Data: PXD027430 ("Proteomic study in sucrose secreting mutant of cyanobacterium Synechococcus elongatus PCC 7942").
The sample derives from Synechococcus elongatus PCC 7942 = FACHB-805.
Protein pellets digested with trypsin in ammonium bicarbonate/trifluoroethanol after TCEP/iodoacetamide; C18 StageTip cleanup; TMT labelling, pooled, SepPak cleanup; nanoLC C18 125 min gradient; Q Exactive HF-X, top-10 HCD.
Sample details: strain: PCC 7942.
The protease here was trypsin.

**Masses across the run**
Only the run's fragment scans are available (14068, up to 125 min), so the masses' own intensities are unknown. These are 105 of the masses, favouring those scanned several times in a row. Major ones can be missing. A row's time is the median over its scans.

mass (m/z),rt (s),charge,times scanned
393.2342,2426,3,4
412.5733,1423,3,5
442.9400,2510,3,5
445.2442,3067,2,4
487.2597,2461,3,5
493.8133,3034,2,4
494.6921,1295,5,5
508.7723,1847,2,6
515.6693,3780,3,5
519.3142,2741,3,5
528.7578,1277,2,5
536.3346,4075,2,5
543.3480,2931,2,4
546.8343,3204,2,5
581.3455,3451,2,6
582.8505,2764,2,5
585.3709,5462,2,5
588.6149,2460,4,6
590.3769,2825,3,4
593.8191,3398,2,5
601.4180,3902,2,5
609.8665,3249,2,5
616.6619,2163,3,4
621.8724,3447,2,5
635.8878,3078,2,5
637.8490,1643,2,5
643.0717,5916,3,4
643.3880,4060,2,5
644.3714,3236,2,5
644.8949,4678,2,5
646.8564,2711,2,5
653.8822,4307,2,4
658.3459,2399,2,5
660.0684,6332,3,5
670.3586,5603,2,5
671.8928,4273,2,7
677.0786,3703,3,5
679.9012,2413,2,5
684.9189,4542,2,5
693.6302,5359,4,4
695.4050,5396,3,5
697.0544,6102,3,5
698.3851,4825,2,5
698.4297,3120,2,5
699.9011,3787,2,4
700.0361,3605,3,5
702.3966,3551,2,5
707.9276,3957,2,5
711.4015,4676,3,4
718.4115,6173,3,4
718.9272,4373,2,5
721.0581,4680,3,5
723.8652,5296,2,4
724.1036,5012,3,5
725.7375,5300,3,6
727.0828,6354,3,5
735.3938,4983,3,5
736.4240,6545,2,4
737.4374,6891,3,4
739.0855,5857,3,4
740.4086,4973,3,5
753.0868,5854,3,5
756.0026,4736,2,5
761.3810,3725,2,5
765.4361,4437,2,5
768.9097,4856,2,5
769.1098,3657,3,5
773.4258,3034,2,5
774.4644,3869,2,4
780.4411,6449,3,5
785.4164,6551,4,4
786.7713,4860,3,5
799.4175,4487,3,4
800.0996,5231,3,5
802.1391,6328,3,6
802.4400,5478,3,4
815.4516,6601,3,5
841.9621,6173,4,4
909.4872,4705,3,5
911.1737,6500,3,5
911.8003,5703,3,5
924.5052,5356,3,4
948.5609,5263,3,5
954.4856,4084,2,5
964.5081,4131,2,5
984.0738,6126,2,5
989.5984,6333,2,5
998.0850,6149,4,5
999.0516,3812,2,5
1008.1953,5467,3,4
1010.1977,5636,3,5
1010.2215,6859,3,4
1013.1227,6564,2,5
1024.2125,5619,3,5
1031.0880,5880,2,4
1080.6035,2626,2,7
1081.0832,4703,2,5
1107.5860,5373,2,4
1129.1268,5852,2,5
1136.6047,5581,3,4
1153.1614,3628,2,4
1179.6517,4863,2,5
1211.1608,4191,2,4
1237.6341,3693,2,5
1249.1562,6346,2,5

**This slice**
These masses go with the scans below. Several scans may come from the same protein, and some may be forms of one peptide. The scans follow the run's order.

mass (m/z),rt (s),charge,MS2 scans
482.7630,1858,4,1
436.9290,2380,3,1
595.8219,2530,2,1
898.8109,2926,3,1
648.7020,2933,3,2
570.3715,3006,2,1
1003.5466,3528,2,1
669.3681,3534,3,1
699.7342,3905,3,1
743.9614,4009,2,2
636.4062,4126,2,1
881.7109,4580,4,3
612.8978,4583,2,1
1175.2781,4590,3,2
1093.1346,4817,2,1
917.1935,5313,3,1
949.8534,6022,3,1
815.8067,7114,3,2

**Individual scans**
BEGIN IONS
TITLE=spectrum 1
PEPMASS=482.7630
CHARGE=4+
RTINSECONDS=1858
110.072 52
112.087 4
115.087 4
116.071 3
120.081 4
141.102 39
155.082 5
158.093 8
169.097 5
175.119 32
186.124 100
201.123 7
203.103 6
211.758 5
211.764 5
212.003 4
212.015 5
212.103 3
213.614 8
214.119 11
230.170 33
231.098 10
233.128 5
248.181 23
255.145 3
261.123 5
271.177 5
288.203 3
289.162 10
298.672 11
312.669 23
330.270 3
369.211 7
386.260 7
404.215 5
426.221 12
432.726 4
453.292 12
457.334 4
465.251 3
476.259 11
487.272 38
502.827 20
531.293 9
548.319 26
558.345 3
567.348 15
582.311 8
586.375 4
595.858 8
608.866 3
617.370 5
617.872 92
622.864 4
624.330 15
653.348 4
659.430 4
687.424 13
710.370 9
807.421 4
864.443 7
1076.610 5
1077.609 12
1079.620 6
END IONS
Ion assignments: 175.119 [y1] | 289.162 [y3] | 426.221 [y4] | 213.614 [y4++] | 582.311 [y6] | 653.348 [y7] | 710.370 [y8] | 807.421 [y9] | 404.215 [y9++] | 864.443 [y10] | 432.726 [y10++] | 487.272 [b3] | 624.330 [b4] | 312.669 [b4++] | 369.211 [b5++] | 476.259 [b7++] | 158.093 [y1-NH3] | 212.103 [GPG internal] | 110.072 [immonium H] | 112.087 [immonium R-NH3] | 230.170 [whole tag]
Leading candidate: [TMT6plex]-AADHLVDIGPGAGVHGGR [very high, 99%]

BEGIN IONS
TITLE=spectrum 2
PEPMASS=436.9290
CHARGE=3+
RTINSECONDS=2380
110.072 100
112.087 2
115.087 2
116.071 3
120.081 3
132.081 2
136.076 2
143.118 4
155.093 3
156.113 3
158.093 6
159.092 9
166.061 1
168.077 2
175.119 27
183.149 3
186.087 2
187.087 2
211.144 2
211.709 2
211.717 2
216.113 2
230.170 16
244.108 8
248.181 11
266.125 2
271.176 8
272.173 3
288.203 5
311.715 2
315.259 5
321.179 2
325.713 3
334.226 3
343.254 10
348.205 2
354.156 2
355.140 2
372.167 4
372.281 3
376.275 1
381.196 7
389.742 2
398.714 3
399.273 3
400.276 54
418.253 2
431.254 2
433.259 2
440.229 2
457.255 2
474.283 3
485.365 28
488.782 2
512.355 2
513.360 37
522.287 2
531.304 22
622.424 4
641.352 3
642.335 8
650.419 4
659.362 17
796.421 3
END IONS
Ion assignments: 175.119 [y1] | 288.203 [y2] | 474.283 [y3] | 531.304 [y4] | 659.362 [y5] | 796.421 [y6] | 398.714 [y6++] | 343.254 [b1] | 400.276 [b2] | 513.360 [b3] | 650.419 [b4] | 325.713 [b4++] | 389.742 [b5++] | 418.253 [b6++] | 158.093 [y1-NH3] | 271.176 [y2-NH3] | 457.255 [y3-NH3] | 642.335 [y5-NH3] | 315.259 [a1] | 372.281 [a2] | 485.365 [a3] | 622.424 [a4] | 431.254 [parent-NH3+++] | 186.087 [QG internal] | 216.113 [GW-CO internal] | 244.108 [GW internal] | 266.125 [HQ internal] | 372.167 [QGW internal] | 110.072 [immonium H] | 112.087 [immonium R-NH3] | 159.092 [immonium W] | 230.170 [whole tag]
Leading candidate: [TMT6plex]-LGIHQGWIR [very high, 99%]

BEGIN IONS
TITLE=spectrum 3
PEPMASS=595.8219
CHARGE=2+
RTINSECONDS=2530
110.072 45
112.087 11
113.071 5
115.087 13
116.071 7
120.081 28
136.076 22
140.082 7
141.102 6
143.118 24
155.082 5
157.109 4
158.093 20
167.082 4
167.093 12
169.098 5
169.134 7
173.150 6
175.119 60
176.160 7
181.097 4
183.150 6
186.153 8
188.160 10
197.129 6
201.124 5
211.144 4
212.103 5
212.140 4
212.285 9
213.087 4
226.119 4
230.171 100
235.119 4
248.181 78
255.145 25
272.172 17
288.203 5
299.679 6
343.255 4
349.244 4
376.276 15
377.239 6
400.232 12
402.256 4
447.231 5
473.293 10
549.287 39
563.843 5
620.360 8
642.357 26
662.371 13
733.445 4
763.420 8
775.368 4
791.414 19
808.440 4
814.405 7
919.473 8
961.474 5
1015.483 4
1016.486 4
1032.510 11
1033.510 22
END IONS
Ion assignments: 175.119 [y1] | 272.172 [y2] | 400.232 [y3] | 642.357 [y5] | 814.405 [y7] | 377.239 [b1] | 549.287 [b3] | 662.371 [b4] | 791.414 [b5] | 919.473 [b6] | 157.109 [y1-H2O] | 158.093 [y1-NH3] | 255.145 [y2-NH3] | 349.244 [a1] | 763.420 [a5] | 112.087 [immonium R-NH3] | 120.081 [immonium F] | 230.171 [whole tag]
Leading candidate: [TMT6plex]-FGDLEQPR [very high, 99%]

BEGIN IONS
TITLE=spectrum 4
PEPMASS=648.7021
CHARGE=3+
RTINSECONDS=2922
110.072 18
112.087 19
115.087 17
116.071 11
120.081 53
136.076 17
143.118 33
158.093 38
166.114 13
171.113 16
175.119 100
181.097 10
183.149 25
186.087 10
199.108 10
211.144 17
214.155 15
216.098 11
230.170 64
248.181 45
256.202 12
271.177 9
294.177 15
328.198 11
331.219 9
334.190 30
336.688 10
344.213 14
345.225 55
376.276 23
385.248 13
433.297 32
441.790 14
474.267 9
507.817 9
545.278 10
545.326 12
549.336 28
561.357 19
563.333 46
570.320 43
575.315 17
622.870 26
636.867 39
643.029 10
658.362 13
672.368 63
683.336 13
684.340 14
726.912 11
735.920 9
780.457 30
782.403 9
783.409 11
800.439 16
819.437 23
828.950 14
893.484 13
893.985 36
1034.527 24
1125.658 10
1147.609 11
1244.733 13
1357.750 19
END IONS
Ion assignments: 175.119 [y1] | 345.225 [y3] | 474.267 [y4] | 575.315 [y5] | 672.368 [y6] | 336.688 [y6++] | 819.437 [y7] | 1034.527 [y9] | 1147.609 [y10] | 1357.750 [y12] | 344.213 [b1] | 294.177 [b3++] | 1125.658 [b8] | 563.333 [b8++] | 636.867 [b9++] | 735.920 [b11++] | 800.439 [b12++] | 828.950 [b13++] | 158.093 [y1-NH3] | 271.177 [y2-NH3] | 328.198 [y3-NH3] | 570.320 [b3-NH3] | 334.190 [b4-NH3++] | 780.457 [b5-NH3] | 726.912 [b11-H2O++] | 643.029 [parent-NH3+++] | 143.118 [GL-CO internal] | 171.113 [GL internal] | 181.097 [PT-H2O internal] | 183.149 [PL-CO internal] | 199.108 [PT internal] | 211.144 [PL internal] | 216.098 [SQ internal] | 112.087 [immonium R-NH3] | 120.081 [immonium F] | 230.170 [whole tag]
Leading candidate: [TMT6plex]-NSRPLLSQFPTEGLR [very high, 99%]

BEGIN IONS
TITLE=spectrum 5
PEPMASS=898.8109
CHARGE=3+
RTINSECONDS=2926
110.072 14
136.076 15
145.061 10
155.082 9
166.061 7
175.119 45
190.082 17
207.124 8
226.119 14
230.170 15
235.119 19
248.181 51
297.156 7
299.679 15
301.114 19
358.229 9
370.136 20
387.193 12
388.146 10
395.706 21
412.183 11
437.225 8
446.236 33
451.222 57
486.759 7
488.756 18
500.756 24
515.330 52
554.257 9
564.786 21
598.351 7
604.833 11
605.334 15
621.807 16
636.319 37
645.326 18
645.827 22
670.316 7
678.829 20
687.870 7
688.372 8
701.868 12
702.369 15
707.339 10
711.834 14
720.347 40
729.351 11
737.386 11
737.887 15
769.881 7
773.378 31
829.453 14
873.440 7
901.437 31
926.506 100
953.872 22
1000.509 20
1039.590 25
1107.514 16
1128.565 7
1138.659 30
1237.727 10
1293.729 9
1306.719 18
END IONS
Ion assignments: 175.119 [y1] | 515.330 [y5] | 829.453 [y9] | 926.506 [y10] | 1039.590 [y11] | 1138.659 [y12] | 1237.727 [y13] | 358.229 [b1] | 636.319 [b3] | 773.378 [b4] | 387.193 [b4++] | 901.437 [b5] | 451.222 [b5++] | 1000.509 [b6] | 500.756 [b6++] | 1128.565 [b7] | 564.786 [b7++] | 621.807 [b8++] | 678.829 [b9++] | 729.351 [b10++] | 670.316 [b9-NH3++] | 720.347 [b10-H2O++] | 769.881 [b11-H2O++] | 873.440 [a5] | 155.082 [PG internal] | 226.119 [PGA internal] | 297.156 [PGAA internal] | 412.183 [PGAAD internal] | 110.072 [immonium H] | 136.076 [immonium Y] | 230.170 [whole tag]
Leading candidate: [TMT6plex]-QYDHQVQNNTVVLPGAADAAVVR [very high, 99%]

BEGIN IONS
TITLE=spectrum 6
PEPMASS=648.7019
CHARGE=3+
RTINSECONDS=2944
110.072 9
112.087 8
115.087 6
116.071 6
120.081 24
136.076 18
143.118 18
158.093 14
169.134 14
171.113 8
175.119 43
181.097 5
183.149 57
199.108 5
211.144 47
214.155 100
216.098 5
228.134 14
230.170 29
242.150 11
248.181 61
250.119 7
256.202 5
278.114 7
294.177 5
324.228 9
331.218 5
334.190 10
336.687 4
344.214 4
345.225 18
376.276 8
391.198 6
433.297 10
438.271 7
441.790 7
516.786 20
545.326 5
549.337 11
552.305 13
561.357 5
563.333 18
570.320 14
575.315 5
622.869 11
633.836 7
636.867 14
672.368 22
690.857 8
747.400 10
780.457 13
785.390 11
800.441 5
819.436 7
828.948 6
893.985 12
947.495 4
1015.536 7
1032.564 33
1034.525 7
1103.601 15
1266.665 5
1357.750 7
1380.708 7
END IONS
The same precursor as scan 4 and at about the same time. Shared peaks include scan 4's y1, y3, y5, y6, y6++, y7, y9 and y12.
Ion assignments: 175.119 [y1] | 345.225 [y3] | 575.315 [y5] | 672.368 [y6] | 336.687 [y6++] | 819.436 [y7] | 947.495 [y8] | 1034.525 [y9] | 1357.750 [y12] | 344.214 [b1] | 294.177 [b3++] | 563.333 [b8++] | 636.867 [b9++] | 800.441 [b12++] | 828.948 [b13++] | 158.093 [y1-NH3] | 570.320 [b3-NH3] | 334.190 [b4-NH3++] | 780.457 [b5-NH3] | 324.228 [PLL internal] | 112.087 [immonium R-NH3] | 120.081 [immonium F] | 230.170 [whole tag]
Leading candidate: [TMT6plex]-NSRPLLSQFPTEGLR [very high, 99%]

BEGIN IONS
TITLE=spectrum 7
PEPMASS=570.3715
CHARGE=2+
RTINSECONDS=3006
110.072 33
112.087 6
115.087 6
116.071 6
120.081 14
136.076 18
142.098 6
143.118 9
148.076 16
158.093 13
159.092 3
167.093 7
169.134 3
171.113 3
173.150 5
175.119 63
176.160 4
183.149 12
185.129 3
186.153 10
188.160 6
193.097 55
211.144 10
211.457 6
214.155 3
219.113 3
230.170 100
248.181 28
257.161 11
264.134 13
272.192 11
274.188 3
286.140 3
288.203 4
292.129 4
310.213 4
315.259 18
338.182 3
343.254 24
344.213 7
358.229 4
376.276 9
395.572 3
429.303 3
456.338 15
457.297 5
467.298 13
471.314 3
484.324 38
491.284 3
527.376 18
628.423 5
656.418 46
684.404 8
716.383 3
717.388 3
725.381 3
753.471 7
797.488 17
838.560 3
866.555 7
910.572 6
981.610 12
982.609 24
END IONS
Ion assignments: 175.119 [y1] | 274.188 [y2] | 484.324 [y4] | 684.404 [y6] | 797.488 [y7] | 343.254 [b1] | 456.338 [b2] | 527.376 [b3] | 656.418 [b4] | 753.471 [b5] | 866.555 [b6] | 158.093 [y1-NH3] | 257.161 [y2-NH3] | 467.298 [y4-NH3] | 315.259 [a1] | 628.423 [a4] | 838.560 [a6] | 310.213 [PIV internal] | 112.087 [immonium R-NH3] | 230.170 [whole tag]
Leading candidate: [TMT6plex]-IIAEPIVR [very high, 99%]

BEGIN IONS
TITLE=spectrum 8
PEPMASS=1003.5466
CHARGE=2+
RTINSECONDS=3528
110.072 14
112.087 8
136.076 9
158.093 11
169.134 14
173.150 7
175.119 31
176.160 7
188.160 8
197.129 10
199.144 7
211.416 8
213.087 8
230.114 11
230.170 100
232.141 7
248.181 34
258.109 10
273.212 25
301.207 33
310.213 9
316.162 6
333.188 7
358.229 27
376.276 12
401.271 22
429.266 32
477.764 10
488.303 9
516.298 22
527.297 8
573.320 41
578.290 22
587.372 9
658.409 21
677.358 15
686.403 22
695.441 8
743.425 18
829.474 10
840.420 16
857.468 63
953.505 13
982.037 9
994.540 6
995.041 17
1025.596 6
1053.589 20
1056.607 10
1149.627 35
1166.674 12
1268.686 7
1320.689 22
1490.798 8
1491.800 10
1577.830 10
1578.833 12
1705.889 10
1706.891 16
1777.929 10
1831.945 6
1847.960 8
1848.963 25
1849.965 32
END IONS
Ion assignments: 175.119 [y1] | 232.141 [y2] | 333.188 [y3] | 578.290 [y6] | 677.358 [y7] | 840.420 [y8] | 953.505 [y9] | 1149.627 [y11] | 1320.689 [y13] | 1490.798 [y15] | 1577.830 [y16] | 1705.889 [y18] | 301.207 [b1] | 358.229 [b2] | 429.266 [b3] | 516.298 [b4] | 573.320 [b5] | 686.403 [b6] | 743.425 [b7] | 857.468 [b8] | 1053.589 [b10] | 1166.674 [b11] | 158.093 [y1-NH3] | 316.162 [y3-NH3] | 273.212 [a1] | 401.271 [a3] | 488.303 [a4] | 658.409 [a6] | 829.474 [a8] | 1025.596 [a10] | 994.540 [parent-H2O++] | 995.041 [parent-NH3++] | 169.134 [PV-CO internal] | 197.129 [PV internal] | 310.213 [PVL internal] | 112.087 [immonium R-NH3] | 136.076 [immonium Y] | 230.170 [whole tag] | 1491.800 [y15 iso1] | 1578.833 [y16 iso1] | 1706.891 [y18 iso1]
Leading candidate: [TMT6plex]-AGASGIGNPVLYVGSTTGR [very high, 99%]

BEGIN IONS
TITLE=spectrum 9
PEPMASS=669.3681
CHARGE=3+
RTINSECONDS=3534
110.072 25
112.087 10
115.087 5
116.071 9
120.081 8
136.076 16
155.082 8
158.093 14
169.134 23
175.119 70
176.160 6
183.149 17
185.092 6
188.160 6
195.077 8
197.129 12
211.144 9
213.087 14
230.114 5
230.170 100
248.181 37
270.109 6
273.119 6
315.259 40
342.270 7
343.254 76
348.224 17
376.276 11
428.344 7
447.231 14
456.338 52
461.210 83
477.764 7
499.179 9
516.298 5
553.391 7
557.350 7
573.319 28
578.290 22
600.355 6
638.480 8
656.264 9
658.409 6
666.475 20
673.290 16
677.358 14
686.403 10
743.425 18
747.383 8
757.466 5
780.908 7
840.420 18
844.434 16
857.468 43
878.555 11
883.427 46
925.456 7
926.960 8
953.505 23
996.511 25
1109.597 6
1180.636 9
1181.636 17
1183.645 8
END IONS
The same neutral mass as scan 8, in a different charge state and at about the same time. Shared peaks include scan 8's b6, b7, b8, y1, y6, y7, y8 and y9.
Ion assignments: 175.119 [y1] | 578.290 [y6] | 677.358 [y7] | 840.420 [y8] | 953.505 [y9] | 516.298 [b4] | 573.319 [b5] | 686.403 [b6] | 743.425 [b7] | 857.468 [b8] | 158.093 [y1-NH3] | 780.908 [y16-NH3++] | 844.434 [y18-H2O++] | 658.409 [a6] | 273.119 [GASG internal] | 112.087 [immonium R-NH3] | 136.076 [immonium Y] | 230.170 [whole tag]
Leading candidate: [TMT6plex]-AGASGIGNPVLYVGSTTGR [very high, 99%]
Another precursor seems to contribute: [TMT6plex]-ILPIPDGNDR, 2+, precursor 669.88. Ions: 456.338 [b2] | 461.210 [y4] | 553.391 [b3] | 666.475 [b4] | 673.290 [y6] | 878.555 [b6] | 883.427 [y8] | 996.511 [y9]

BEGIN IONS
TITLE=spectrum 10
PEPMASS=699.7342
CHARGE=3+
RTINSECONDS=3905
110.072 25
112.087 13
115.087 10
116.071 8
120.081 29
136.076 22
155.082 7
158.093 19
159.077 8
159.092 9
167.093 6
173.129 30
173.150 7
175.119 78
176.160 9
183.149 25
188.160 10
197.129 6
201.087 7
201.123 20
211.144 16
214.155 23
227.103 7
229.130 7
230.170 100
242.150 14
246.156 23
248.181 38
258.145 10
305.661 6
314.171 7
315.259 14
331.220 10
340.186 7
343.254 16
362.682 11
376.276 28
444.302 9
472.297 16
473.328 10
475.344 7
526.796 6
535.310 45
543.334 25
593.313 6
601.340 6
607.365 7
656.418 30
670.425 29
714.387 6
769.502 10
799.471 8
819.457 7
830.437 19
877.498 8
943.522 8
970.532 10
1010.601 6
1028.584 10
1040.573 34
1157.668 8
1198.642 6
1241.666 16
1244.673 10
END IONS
Ion assignments: 175.119 [y1] | 246.156 [y2] | 670.425 [y6] | 799.471 [y7] | 535.310 [y9++] | 343.254 [b1] | 472.297 [b2] | 543.334 [b3] | 656.418 [b4] | 769.502 [b5] | 1028.584 [b8] | 714.387 [b11++] | 819.457 [b13++] | 158.093 [y1-NH3] | 229.130 [y2-NH3] | 526.796 [y9-NH3++] | 315.259 [a1] | 444.302 [a2] | 258.145 [IGS internal] | 314.171 [EAL internal] | 340.186 [EPL internal] | 112.087 [immonium R-NH3] | 230.170 [whole tag]
Leading candidate: [TMT6plex]-IEALIGSDNREPLLTAR [very high, 99%]

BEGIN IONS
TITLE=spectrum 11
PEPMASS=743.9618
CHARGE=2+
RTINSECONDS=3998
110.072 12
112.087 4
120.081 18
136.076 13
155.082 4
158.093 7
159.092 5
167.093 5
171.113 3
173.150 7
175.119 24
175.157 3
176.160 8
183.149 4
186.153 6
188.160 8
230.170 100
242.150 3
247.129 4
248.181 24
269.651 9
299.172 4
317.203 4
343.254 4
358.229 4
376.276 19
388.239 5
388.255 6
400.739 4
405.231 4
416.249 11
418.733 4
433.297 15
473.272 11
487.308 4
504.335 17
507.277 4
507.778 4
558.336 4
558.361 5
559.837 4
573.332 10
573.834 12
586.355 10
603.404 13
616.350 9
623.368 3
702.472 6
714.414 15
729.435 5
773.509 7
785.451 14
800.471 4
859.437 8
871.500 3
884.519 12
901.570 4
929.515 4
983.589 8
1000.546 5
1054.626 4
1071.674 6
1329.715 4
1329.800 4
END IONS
Ion assignments: 376.276 [y1] | 433.297 [y2] | 504.335 [y3] | 603.404 [y4] | 702.472 [y5] | 773.509 [y6] | 901.570 [y7] | 1071.674 [y9] | 416.249 [b1] | 473.272 [b2] | 586.355 [b3] | 714.414 [b4] | 785.451 [b5] | 884.519 [b6] | 983.589 [b7] | 1054.626 [b8] | 487.308 [y3-NH3] | 388.255 [a1] | 558.361 [a3] | 299.172 [GLQ internal] | 159.092 [immonium W] | 230.170 [whole tag]
Leading candidate: [TMT6plex]-WGLQAVVAGK[TMT6plex] [very high, 99%]
Another precursor seems to contribute: [TMT6plex]-SAVEIAEAALQR, 2+, precursor 743.93. Ions: 175.119 [y1] | 388.239 [b2] | 558.336 [y5] | 616.350 [b4] | 729.435 [b5] | 800.471 [b6] | 871.500 [y8] | 929.515 [b7] | 1000.546 [b8]

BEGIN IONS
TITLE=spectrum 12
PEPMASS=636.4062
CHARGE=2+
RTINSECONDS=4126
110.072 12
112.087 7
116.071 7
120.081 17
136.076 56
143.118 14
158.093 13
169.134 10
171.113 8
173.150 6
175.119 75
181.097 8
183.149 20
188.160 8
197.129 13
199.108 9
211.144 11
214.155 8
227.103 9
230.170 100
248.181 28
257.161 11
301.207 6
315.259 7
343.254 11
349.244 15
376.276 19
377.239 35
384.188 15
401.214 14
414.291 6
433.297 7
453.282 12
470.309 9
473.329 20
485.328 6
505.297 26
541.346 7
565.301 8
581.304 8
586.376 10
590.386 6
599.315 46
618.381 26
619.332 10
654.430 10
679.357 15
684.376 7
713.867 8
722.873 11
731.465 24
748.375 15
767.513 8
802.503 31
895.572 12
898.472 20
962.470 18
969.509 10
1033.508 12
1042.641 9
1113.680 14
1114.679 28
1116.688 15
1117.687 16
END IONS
Ion assignments: 175.119 [y1] | 470.309 [y4] | 541.346 [y5] | 654.430 [y6] | 767.513 [y7] | 895.572 [y8] | 377.239 [b1] | 505.297 [b2] | 618.381 [b3] | 731.465 [b4] | 802.503 [b5] | 158.093 [y1-NH3] | 257.161 [y2-NH3] | 453.282 [y4-NH3] | 349.244 [a1] | 590.386 [a3] | 112.087 [immonium R-NH3] | 120.081 [immonium F] | 230.170 [whole tag]
Leading candidate: [TMT6plex]-FQILAPVVR [very high, 99%]
Another precursor seems to contribute: [TMT6plex]-LM[Oxidation]EEVDAYIPTPER, 3+, precursor 636.66. Ions: 401.214 [y3] | 599.315 [y5] | 619.332 [b3] | 748.375 [b4] | 962.470 [b6] | 1033.508 [b7]

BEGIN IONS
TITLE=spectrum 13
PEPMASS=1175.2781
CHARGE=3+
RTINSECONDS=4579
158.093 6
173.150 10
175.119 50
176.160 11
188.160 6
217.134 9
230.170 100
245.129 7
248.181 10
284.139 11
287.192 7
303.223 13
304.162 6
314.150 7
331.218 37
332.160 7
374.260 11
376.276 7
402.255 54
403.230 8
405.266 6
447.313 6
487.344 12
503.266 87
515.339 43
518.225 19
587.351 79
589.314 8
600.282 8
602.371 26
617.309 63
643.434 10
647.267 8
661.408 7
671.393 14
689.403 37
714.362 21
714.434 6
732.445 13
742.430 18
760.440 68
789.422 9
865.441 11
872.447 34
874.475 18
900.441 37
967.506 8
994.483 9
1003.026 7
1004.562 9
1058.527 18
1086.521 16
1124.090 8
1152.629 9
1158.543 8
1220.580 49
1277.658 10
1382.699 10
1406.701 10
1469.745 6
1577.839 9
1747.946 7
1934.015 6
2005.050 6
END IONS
Ion assignments: 175.119 [y1] | 304.162 [y2] | 403.230 [y3] | 587.351 [y5] | 865.441 [y7] | 994.483 [y8] | 1220.580 [y10] | 1577.839 [y11] | 789.422 [y11++] | 1747.946 [y13] | 874.475 [y13++] | 1934.015 [y15] | 967.506 [y15++] | 2005.050 [y16] | 1003.026 [y16++] | 1124.090 [y18++] | 1382.699 [y23++] | 331.218 [b1] | 402.255 [b2] | 515.339 [b3] | 602.371 [b4] | 689.403 [b5] | 760.440 [b6] | 1004.562 [b8] | 1277.658 [b11] | 1406.701 [b12] | 1152.629 [b19++] | 158.093 [y1-NH3] | 671.393 [b5-H2O] | 742.430 [b6-H2O] | 303.223 [a1] | 374.260 [a2] | 487.344 [a3] | 661.408 [a5] | 732.445 [a6] | 217.134 [PF-CO internal] | 245.129 [PF internal] | 314.150 [PFS-H2O internal] | 332.160 [PFS internal] | 518.225 [PFSAD internal] | 647.267 [PFSADE internal] | 230.170 [whole tag]
Leading candidate: [TMT6plex]-TAISSAPFSADEIAGEGIK[TMT6plex]PEEYDAIVER [very high, 99%]

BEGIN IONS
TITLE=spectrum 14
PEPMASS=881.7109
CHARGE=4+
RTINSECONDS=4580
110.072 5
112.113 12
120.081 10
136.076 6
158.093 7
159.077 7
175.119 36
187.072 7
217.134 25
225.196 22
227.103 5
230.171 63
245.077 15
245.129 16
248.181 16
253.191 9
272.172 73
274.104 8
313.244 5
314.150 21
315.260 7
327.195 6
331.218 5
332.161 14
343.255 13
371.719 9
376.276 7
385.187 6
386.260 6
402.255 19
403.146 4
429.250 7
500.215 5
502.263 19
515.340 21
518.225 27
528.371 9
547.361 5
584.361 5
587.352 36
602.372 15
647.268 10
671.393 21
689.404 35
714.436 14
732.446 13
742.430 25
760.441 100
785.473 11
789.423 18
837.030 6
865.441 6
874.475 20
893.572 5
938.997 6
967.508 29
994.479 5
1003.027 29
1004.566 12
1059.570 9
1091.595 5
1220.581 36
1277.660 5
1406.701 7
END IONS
The same neutral mass as scan 13, in a different charge state and at about the same time. Shared peaks include scan 13's y5, y7, y8, y10, y11++, y13++, y15++ and y16++.
Ion assignments: 175.119 [y1] | 587.352 [y5] | 865.441 [y7] | 994.479 [y8] | 1220.581 [y10] | 789.423 [y11++] | 874.475 [y13++] | 938.997 [y14++] | 967.508 [y15++] | 1003.027 [y16++] | 1059.570 [y17++] | 331.218 [b1] | 402.255 [b2] | 515.340 [b3] | 602.372 [b4] | 689.404 [b5] | 760.441 [b6] | 1004.566 [b8] | 1091.595 [b9] | 1277.660 [b11] | 1406.701 [b12] | 158.093 [y1-NH3] | 584.361 [b4-H2O] | 671.393 [b5-H2O] | 742.430 [b6-H2O] | 732.446 [a6] | 159.077 [SA internal] | 187.072 [AD internal] | 217.134 [PF-CO internal] | 227.103 [PE internal] | 245.077 [DE internal] | 245.129 [PF internal] | 274.104 [SAD internal] | 314.150 [PFS-H2O internal] | 332.161 [PFS internal] | 403.146 [SADE internal] | 518.225 [PFSAD internal] | 528.371 [GIK[TMT6plex] internal] | 647.268 [PFSADE internal] | 120.081 [immonium F] | 136.076 [immonium Y] | 230.171 [whole tag]
Leading candidate: [TMT6plex]-TAISSAPFSADEIAGEGIK[TMT6plex]PEEYDAIVER [very high, 99%]

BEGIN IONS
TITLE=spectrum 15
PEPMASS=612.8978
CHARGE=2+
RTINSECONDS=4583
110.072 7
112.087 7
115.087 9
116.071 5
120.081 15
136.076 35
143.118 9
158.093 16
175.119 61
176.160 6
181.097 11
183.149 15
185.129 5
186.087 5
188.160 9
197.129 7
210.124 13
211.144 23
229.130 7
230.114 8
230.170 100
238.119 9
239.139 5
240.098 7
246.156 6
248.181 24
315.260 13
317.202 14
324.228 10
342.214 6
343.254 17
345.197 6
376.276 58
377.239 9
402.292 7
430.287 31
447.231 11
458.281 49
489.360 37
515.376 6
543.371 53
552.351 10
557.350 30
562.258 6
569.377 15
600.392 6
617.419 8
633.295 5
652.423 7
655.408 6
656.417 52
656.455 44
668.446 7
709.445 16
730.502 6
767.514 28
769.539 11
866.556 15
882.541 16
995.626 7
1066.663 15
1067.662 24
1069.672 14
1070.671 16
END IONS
Ion assignments: 175.119 [y1] | 246.156 [y2] | 569.377 [y5] | 668.446 [y6] | 767.514 [y7] | 882.541 [y8] | 343.254 [b1] | 458.281 [b2] | 557.350 [b3] | 656.417 [b4] | 866.556 [b6] | 158.093 [y1-NH3] | 229.130 [y2-NH3] | 342.214 [y3-NH3] | 552.351 [y5-NH3] | 315.260 [a1] | 430.287 [a2] | 324.228 [PLL internal] | 112.087 [immonium R-NH3] | 230.170 [whole tag]
Leading candidate: [TMT6plex]-LDVVPLLAR [very high, 99%]
Another precursor seems to contribute: [TMT6plex]-SILLLTQQGYIK[TMT6plex], 3+, precursor 612.39. Ions: 376.276 [y1] | 489.360 [y2] | 543.371 [b3] | 652.423 [y3] | 656.455 [b4] | 709.445 [y4] | 769.539 [b5]

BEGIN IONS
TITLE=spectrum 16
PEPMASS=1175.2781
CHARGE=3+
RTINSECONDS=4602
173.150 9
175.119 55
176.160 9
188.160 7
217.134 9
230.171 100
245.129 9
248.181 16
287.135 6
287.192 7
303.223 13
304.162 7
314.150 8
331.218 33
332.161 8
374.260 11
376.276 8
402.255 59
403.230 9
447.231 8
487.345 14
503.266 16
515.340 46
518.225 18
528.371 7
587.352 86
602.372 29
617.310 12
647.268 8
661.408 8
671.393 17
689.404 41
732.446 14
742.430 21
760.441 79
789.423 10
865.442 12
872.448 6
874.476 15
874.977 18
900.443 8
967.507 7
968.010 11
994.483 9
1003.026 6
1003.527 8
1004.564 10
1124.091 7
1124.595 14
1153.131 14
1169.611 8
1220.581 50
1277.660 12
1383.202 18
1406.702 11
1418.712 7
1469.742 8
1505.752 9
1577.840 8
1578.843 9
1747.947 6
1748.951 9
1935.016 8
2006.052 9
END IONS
Same precursor as scan 13 and at about the same time. Recurring here: that scan's y10, y11, y11++, y13, y13++, y15++, y16++ and y18++.
Ion assignments: 175.119 [y1] | 304.162 [y2] | 403.230 [y3] | 587.352 [y5] | 865.442 [y7] | 994.483 [y8] | 1220.581 [y10] | 1577.840 [y11] | 789.423 [y11++] | 1747.947 [y13] | 874.476 [y13++] | 967.507 [y15++] | 1003.026 [y16++] | 1124.091 [y18++] | 331.218 [b1] | 402.255 [b2] | 515.340 [b3] | 602.372 [b4] | 689.404 [b5] | 760.441 [b6] | 1004.564 [b8] | 1277.660 [b11] | 1406.702 [b12] | 287.135 [y2-NH3] | 671.393 [b5-H2O] | 742.430 [b6-H2O] | 303.223 [a1] | 374.260 [a2] | 487.345 [a3] | 661.408 [a5] | 732.446 [a6] | 1169.611 [parent-NH3+++] | 217.134 [PF-CO internal] | 245.129 [PF internal] | 314.150 [PFS-H2O internal] | 332.161 [PFS internal] | 518.225 [PFSAD internal] | 528.371 [GIK[TMT6plex] internal] | 647.268 [PFSADE internal] | 230.171 [whole tag] | 874.977 [y13++ iso1] | 968.010 [y15++ iso1] | 1003.527 [y16++ iso1] | 1124.595 [y18++ iso1] | 1578.843 [y11 iso1] | 1748.951 [y13 iso1]
Leading candidate: [TMT6plex]-TAISSAPFSADEIAGEGIK[TMT6plex]PEEYDAIVER [very high, 99%]

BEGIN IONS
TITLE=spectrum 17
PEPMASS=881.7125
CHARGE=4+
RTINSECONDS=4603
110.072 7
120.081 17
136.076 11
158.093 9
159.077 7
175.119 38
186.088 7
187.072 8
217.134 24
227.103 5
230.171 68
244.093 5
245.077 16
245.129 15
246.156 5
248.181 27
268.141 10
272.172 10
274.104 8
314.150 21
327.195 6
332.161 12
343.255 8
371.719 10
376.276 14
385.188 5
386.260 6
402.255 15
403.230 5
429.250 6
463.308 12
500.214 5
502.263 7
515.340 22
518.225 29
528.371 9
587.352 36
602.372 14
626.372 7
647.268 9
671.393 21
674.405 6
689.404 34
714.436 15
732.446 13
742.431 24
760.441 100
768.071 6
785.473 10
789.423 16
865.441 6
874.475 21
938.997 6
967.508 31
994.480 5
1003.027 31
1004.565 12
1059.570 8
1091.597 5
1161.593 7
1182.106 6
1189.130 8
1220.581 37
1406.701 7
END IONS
The same precursor as scan 14 and at about the same time. The peaks in common include scan 14's y8, y10, y11++, y13++, y14++, y15++, y16++ and y17++.
Ion assignments: 175.119 [y1] | 403.230 [y3] | 587.352 [y5] | 865.441 [y7] | 994.480 [y8] | 1220.581 [y10] | 789.423 [y11++] | 874.475 [y13++] | 938.997 [y14++] | 967.508 [y15++] | 1003.027 [y16++] | 1059.570 [y17++] | 402.255 [b2] | 515.340 [b3] | 602.372 [b4] | 689.404 [b5] | 760.441 [b6] | 1004.565 [b8] | 1091.597 [b9] | 1406.701 [b12] | 158.093 [y1-NH3] | 671.393 [b5-H2O] | 742.431 [b6-H2O] | 732.446 [a6] | 159.077 [SA internal] | 187.072 [AD internal] | 217.134 [PF-CO internal] | 227.103 [PE internal] | 244.093 [GEG internal] | 245.077 [DE internal] | 245.129 [PF internal] | 274.104 [SAD internal] | 314.150 [PFS-H2O internal] | 332.161 [PFS internal] | 518.225 [PFSAD internal] | 528.371 [GIK[TMT6plex] internal] | 647.268 [PFSADE internal] | 120.081 [immonium F] | 136.076 [immonium Y] | 230.171 [whole tag]
Leading candidate: [TMT6plex]-TAISSAPFSADEIAGEGIK[TMT6plex]PEEYDAIVER [very high, 99%]

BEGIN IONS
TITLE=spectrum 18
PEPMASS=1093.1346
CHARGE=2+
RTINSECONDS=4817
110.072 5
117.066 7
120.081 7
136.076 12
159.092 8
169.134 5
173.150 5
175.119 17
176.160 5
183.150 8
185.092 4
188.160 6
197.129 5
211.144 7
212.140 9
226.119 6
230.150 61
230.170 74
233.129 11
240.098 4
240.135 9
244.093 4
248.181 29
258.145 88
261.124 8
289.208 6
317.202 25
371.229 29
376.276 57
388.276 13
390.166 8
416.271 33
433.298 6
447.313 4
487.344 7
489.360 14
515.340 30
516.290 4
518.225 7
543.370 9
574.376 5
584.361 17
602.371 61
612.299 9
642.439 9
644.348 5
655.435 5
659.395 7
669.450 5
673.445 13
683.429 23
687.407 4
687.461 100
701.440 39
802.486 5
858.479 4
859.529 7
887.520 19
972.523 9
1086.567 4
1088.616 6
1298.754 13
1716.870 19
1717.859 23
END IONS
Ion assignments: 376.276 [y1] | 489.360 [y2] | 687.461 [y4] | 802.486 [y5] | 1088.616 [y8] | 1298.754 [y10] | 317.202 [b1] | 416.271 [b2] | 515.340 [b3] | 602.371 [b4] | 701.440 [b5] | 887.520 [b6] | 669.450 [y4-H2O] | 584.361 [b4-H2O] | 683.429 [b5-H2O] | 289.208 [a1] | 388.276 [a2] | 487.344 [a3] | 574.376 [a4] | 673.445 [a5] | 859.529 [a6] | 183.150 [PL-CO internal] | 211.144 [PL internal] | 244.093 [QD internal] | 612.299 [PLGTQD internal] | 159.092 [immonium W] | 230.170 [whole tag]
Leading candidate: [TMT6plex]-SVVSVWPLGTQDPTIK[TMT6plex] [very high, 99%]

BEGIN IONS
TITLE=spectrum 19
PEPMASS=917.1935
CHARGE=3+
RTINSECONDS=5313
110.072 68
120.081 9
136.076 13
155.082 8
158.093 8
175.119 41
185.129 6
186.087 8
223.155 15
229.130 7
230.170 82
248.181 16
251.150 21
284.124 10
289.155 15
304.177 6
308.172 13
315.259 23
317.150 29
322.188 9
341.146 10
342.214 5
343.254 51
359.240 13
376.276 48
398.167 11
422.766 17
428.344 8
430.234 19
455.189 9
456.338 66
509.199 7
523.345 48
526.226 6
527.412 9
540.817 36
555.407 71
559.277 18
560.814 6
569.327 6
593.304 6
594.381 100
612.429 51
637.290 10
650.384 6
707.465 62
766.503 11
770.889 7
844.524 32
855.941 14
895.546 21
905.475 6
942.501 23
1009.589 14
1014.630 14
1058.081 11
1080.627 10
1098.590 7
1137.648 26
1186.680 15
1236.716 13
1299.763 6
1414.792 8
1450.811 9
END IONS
Ion assignments: 376.276 [y1] | 523.345 [y2] | 594.381 [y3] | 707.465 [y4] | 844.524 [y5] | 422.766 [y5++] | 1014.630 [y7] | 1186.680 [y9] | 1299.763 [y10] | 650.384 [y10++] | 1414.792 [y11] | 343.254 [b1] | 456.338 [b2] | 555.407 [b3] | 612.429 [b4] | 766.503 [b6] | 895.546 [b7] | 1009.589 [b8] | 1080.627 [b9] | 1137.648 [b10] | 1236.716 [b11] | 1450.811 [b13] | 315.259 [a1] | 428.344 [a2] | 527.412 [a3] | 155.082 [GP internal] | 158.093 [NA-CO internal] | 185.129 [LA internal] | 186.087 [NA internal] | 223.155 [LH-CO internal] | 251.150 [LH internal] | 284.124 [PGE internal] | 308.172 [GLH internal] | 322.188 [HLA internal] | 341.146 [GPGE internal] | 398.167 [PGEN internal] | 526.226 [PGENAG internal] | 110.072 [immonium H] | 120.081 [immonium F] | 230.170 [whole tag]
Leading candidate: [TMT6plex]-ILVGPGENAGVVDLGDGLHLAFK[TMT6plex] [very high, 99%]

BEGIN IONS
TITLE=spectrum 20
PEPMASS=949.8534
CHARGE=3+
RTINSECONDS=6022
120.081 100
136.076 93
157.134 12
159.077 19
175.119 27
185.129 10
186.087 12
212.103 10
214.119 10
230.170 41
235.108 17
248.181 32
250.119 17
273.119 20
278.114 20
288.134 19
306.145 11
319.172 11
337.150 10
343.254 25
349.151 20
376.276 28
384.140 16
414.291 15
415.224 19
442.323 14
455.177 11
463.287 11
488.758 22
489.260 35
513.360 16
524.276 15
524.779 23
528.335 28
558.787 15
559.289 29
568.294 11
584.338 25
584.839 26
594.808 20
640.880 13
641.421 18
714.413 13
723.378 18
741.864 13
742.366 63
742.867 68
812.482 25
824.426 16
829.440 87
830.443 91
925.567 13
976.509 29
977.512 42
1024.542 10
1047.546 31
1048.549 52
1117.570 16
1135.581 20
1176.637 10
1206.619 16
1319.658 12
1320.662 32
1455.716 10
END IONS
Ion assignments: 175.119 [y1] | 319.172 [y3] | 723.378 [y7] | 824.426 [y8] | 1024.542 [y10] | 343.254 [b1] | 442.323 [b2] | 513.360 [b3] | 641.421 [b4] | 812.482 [b6] | 925.567 [b7] | 1135.581 [y11-H2O] | 568.294 [y11-H2O++] | 136.076 [immonium Y] | 230.170 [whole tag]
Leading candidate: [TMT6plex]-IVAQGNLNQLLTAEESLTGAYLSGR [high, 90%]
Another precursor seems to contribute: [TMT6plex]-LANWDFASANYAAAIA, 2+, precursor 949.49. Ions: 414.291 [b2] | 528.335 [b3] | 714.413 [b4] | 829.440 [b5] | 976.509 [b6] | 1047.546 [b7] | 1319.658 [b10]

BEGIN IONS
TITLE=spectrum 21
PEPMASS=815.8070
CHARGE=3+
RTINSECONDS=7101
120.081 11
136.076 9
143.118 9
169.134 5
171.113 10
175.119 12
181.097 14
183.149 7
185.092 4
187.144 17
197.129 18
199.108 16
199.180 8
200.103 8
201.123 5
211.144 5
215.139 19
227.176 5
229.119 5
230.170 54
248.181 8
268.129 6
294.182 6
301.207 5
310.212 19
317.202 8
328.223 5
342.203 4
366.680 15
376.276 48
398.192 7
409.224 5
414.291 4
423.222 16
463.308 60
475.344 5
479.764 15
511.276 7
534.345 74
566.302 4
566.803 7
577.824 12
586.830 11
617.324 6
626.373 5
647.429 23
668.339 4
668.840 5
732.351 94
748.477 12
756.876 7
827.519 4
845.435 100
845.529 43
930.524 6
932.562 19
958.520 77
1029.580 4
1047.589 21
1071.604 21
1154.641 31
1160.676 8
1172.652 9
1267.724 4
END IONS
Ion assignments: 376.276 [y1] | 463.308 [y2] | 534.345 [y3] | 647.429 [y4] | 748.477 [y5] | 845.529 [y6] | 932.562 [y7] | 1047.589 [y8] | 1160.676 [y9] | 317.202 [b1] | 617.324 [b3] | 732.351 [b4] | 845.435 [b5] | 958.520 [b6] | 1071.604 [b7] | 1172.652 [b8] | 827.519 [y6-H2O] | 1029.580 [y8-H2O] | 1154.641 [b8-H2O] | 1267.724 [b9-H2O] | 930.524 [a6] | 171.113 [PT-CO internal] | 181.097 [PT-H2O internal] | 185.092 [SP internal] | 187.144 [LT-CO internal] | 197.129 [LT-H2O internal] | 199.108 [PT internal] | 199.180 [LL-CO internal] | 201.123 [DL-CO internal] | 215.139 [LT internal] | 227.176 [LL internal] | 229.119 [DL internal] | 310.212 [LLT-H2O internal] | 328.223 [LLT internal] | 342.203 [DLL internal] | 230.170 [whole tag]
Leading candidate: [TMT6plex]-SWNDLLLTLLDSPTIASK[TMT6plex] [very high, 99%]

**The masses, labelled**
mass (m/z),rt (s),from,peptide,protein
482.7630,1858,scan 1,[TMT6plex]-AADHLVDIGPGAGVHGGR,uvrA
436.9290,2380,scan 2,[TMT6plex]-LGIHQGWIR,purL
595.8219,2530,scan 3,[TMT6plex]-FGDLEQPR,purL
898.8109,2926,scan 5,[TMT6plex]-QYDHQVQNNTVVLPGAADAAVVR,purL
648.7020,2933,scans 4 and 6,[TMT6plex]-NSRPLLSQFPTEGLR,purL
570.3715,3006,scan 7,[TMT6plex]-IIAEPIVR,purL
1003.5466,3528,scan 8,[TMT6plex]-AGASGIGNPVLYVGSTTGR,purL
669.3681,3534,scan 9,[TMT6plex]-AGASGIGNPVLYVGSTTGR,purL
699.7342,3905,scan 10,[TMT6plex]-IEALIGSDNREPLLTAR,uvrA
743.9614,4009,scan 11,[TMT6plex]-WGLQAVVAGK[TMT6plex],purL
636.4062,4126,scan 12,[TMT6plex]-FQILAPVVR,uvrA
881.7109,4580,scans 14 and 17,[TMT6plex]-TAISSAPFSADEIAGEGIK[TMT6plex]PEEYDAIVER,purL
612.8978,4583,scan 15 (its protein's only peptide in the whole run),[TMT6plex]-LDVVPLLAR,thiL (rests on one peptide)
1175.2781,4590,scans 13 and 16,[TMT6plex]-TAISSAPFSADEIAGEGIK[TMT6plex]PEEYDAIVER,purL
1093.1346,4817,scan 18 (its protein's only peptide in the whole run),[TMT6plex]-SVVSVWPLGTQDPTIK[TMT6plex],nadK1 (rests on one peptide)
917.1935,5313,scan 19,[TMT6plex]-ILVGPGENAGVVDLGDGLHLAFK[TMT6plex],purL
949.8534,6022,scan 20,[TMT6plex]-IVAQGNLNQLLTAEESLTGAYLSGR,uvrA
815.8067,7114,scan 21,[TMT6plex]-SWNDLLLTLLDSPTIASK[TMT6plex],purL

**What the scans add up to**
- Scans 1, 10, 12 and 20: 4 peptides of UvrABC system protein A (uvrA, Q31PZ0). These scans cover residues 172-180, 493-509 and 611-653 of its 1003 residues.
- Scans 2, 3, 4, 5, 6, 7, 8, 9, 11, 13, 14, 16, 17, 19 and 21: 10 peptides of Phosphoribosylformylglycinamidine synthase subunit PurL (purL, Q55041). These scans cover residues 2-30, 55-92, 135-142, 198-216, 337-354, 412-429, 435-457 and 651-659 of its 777 residues.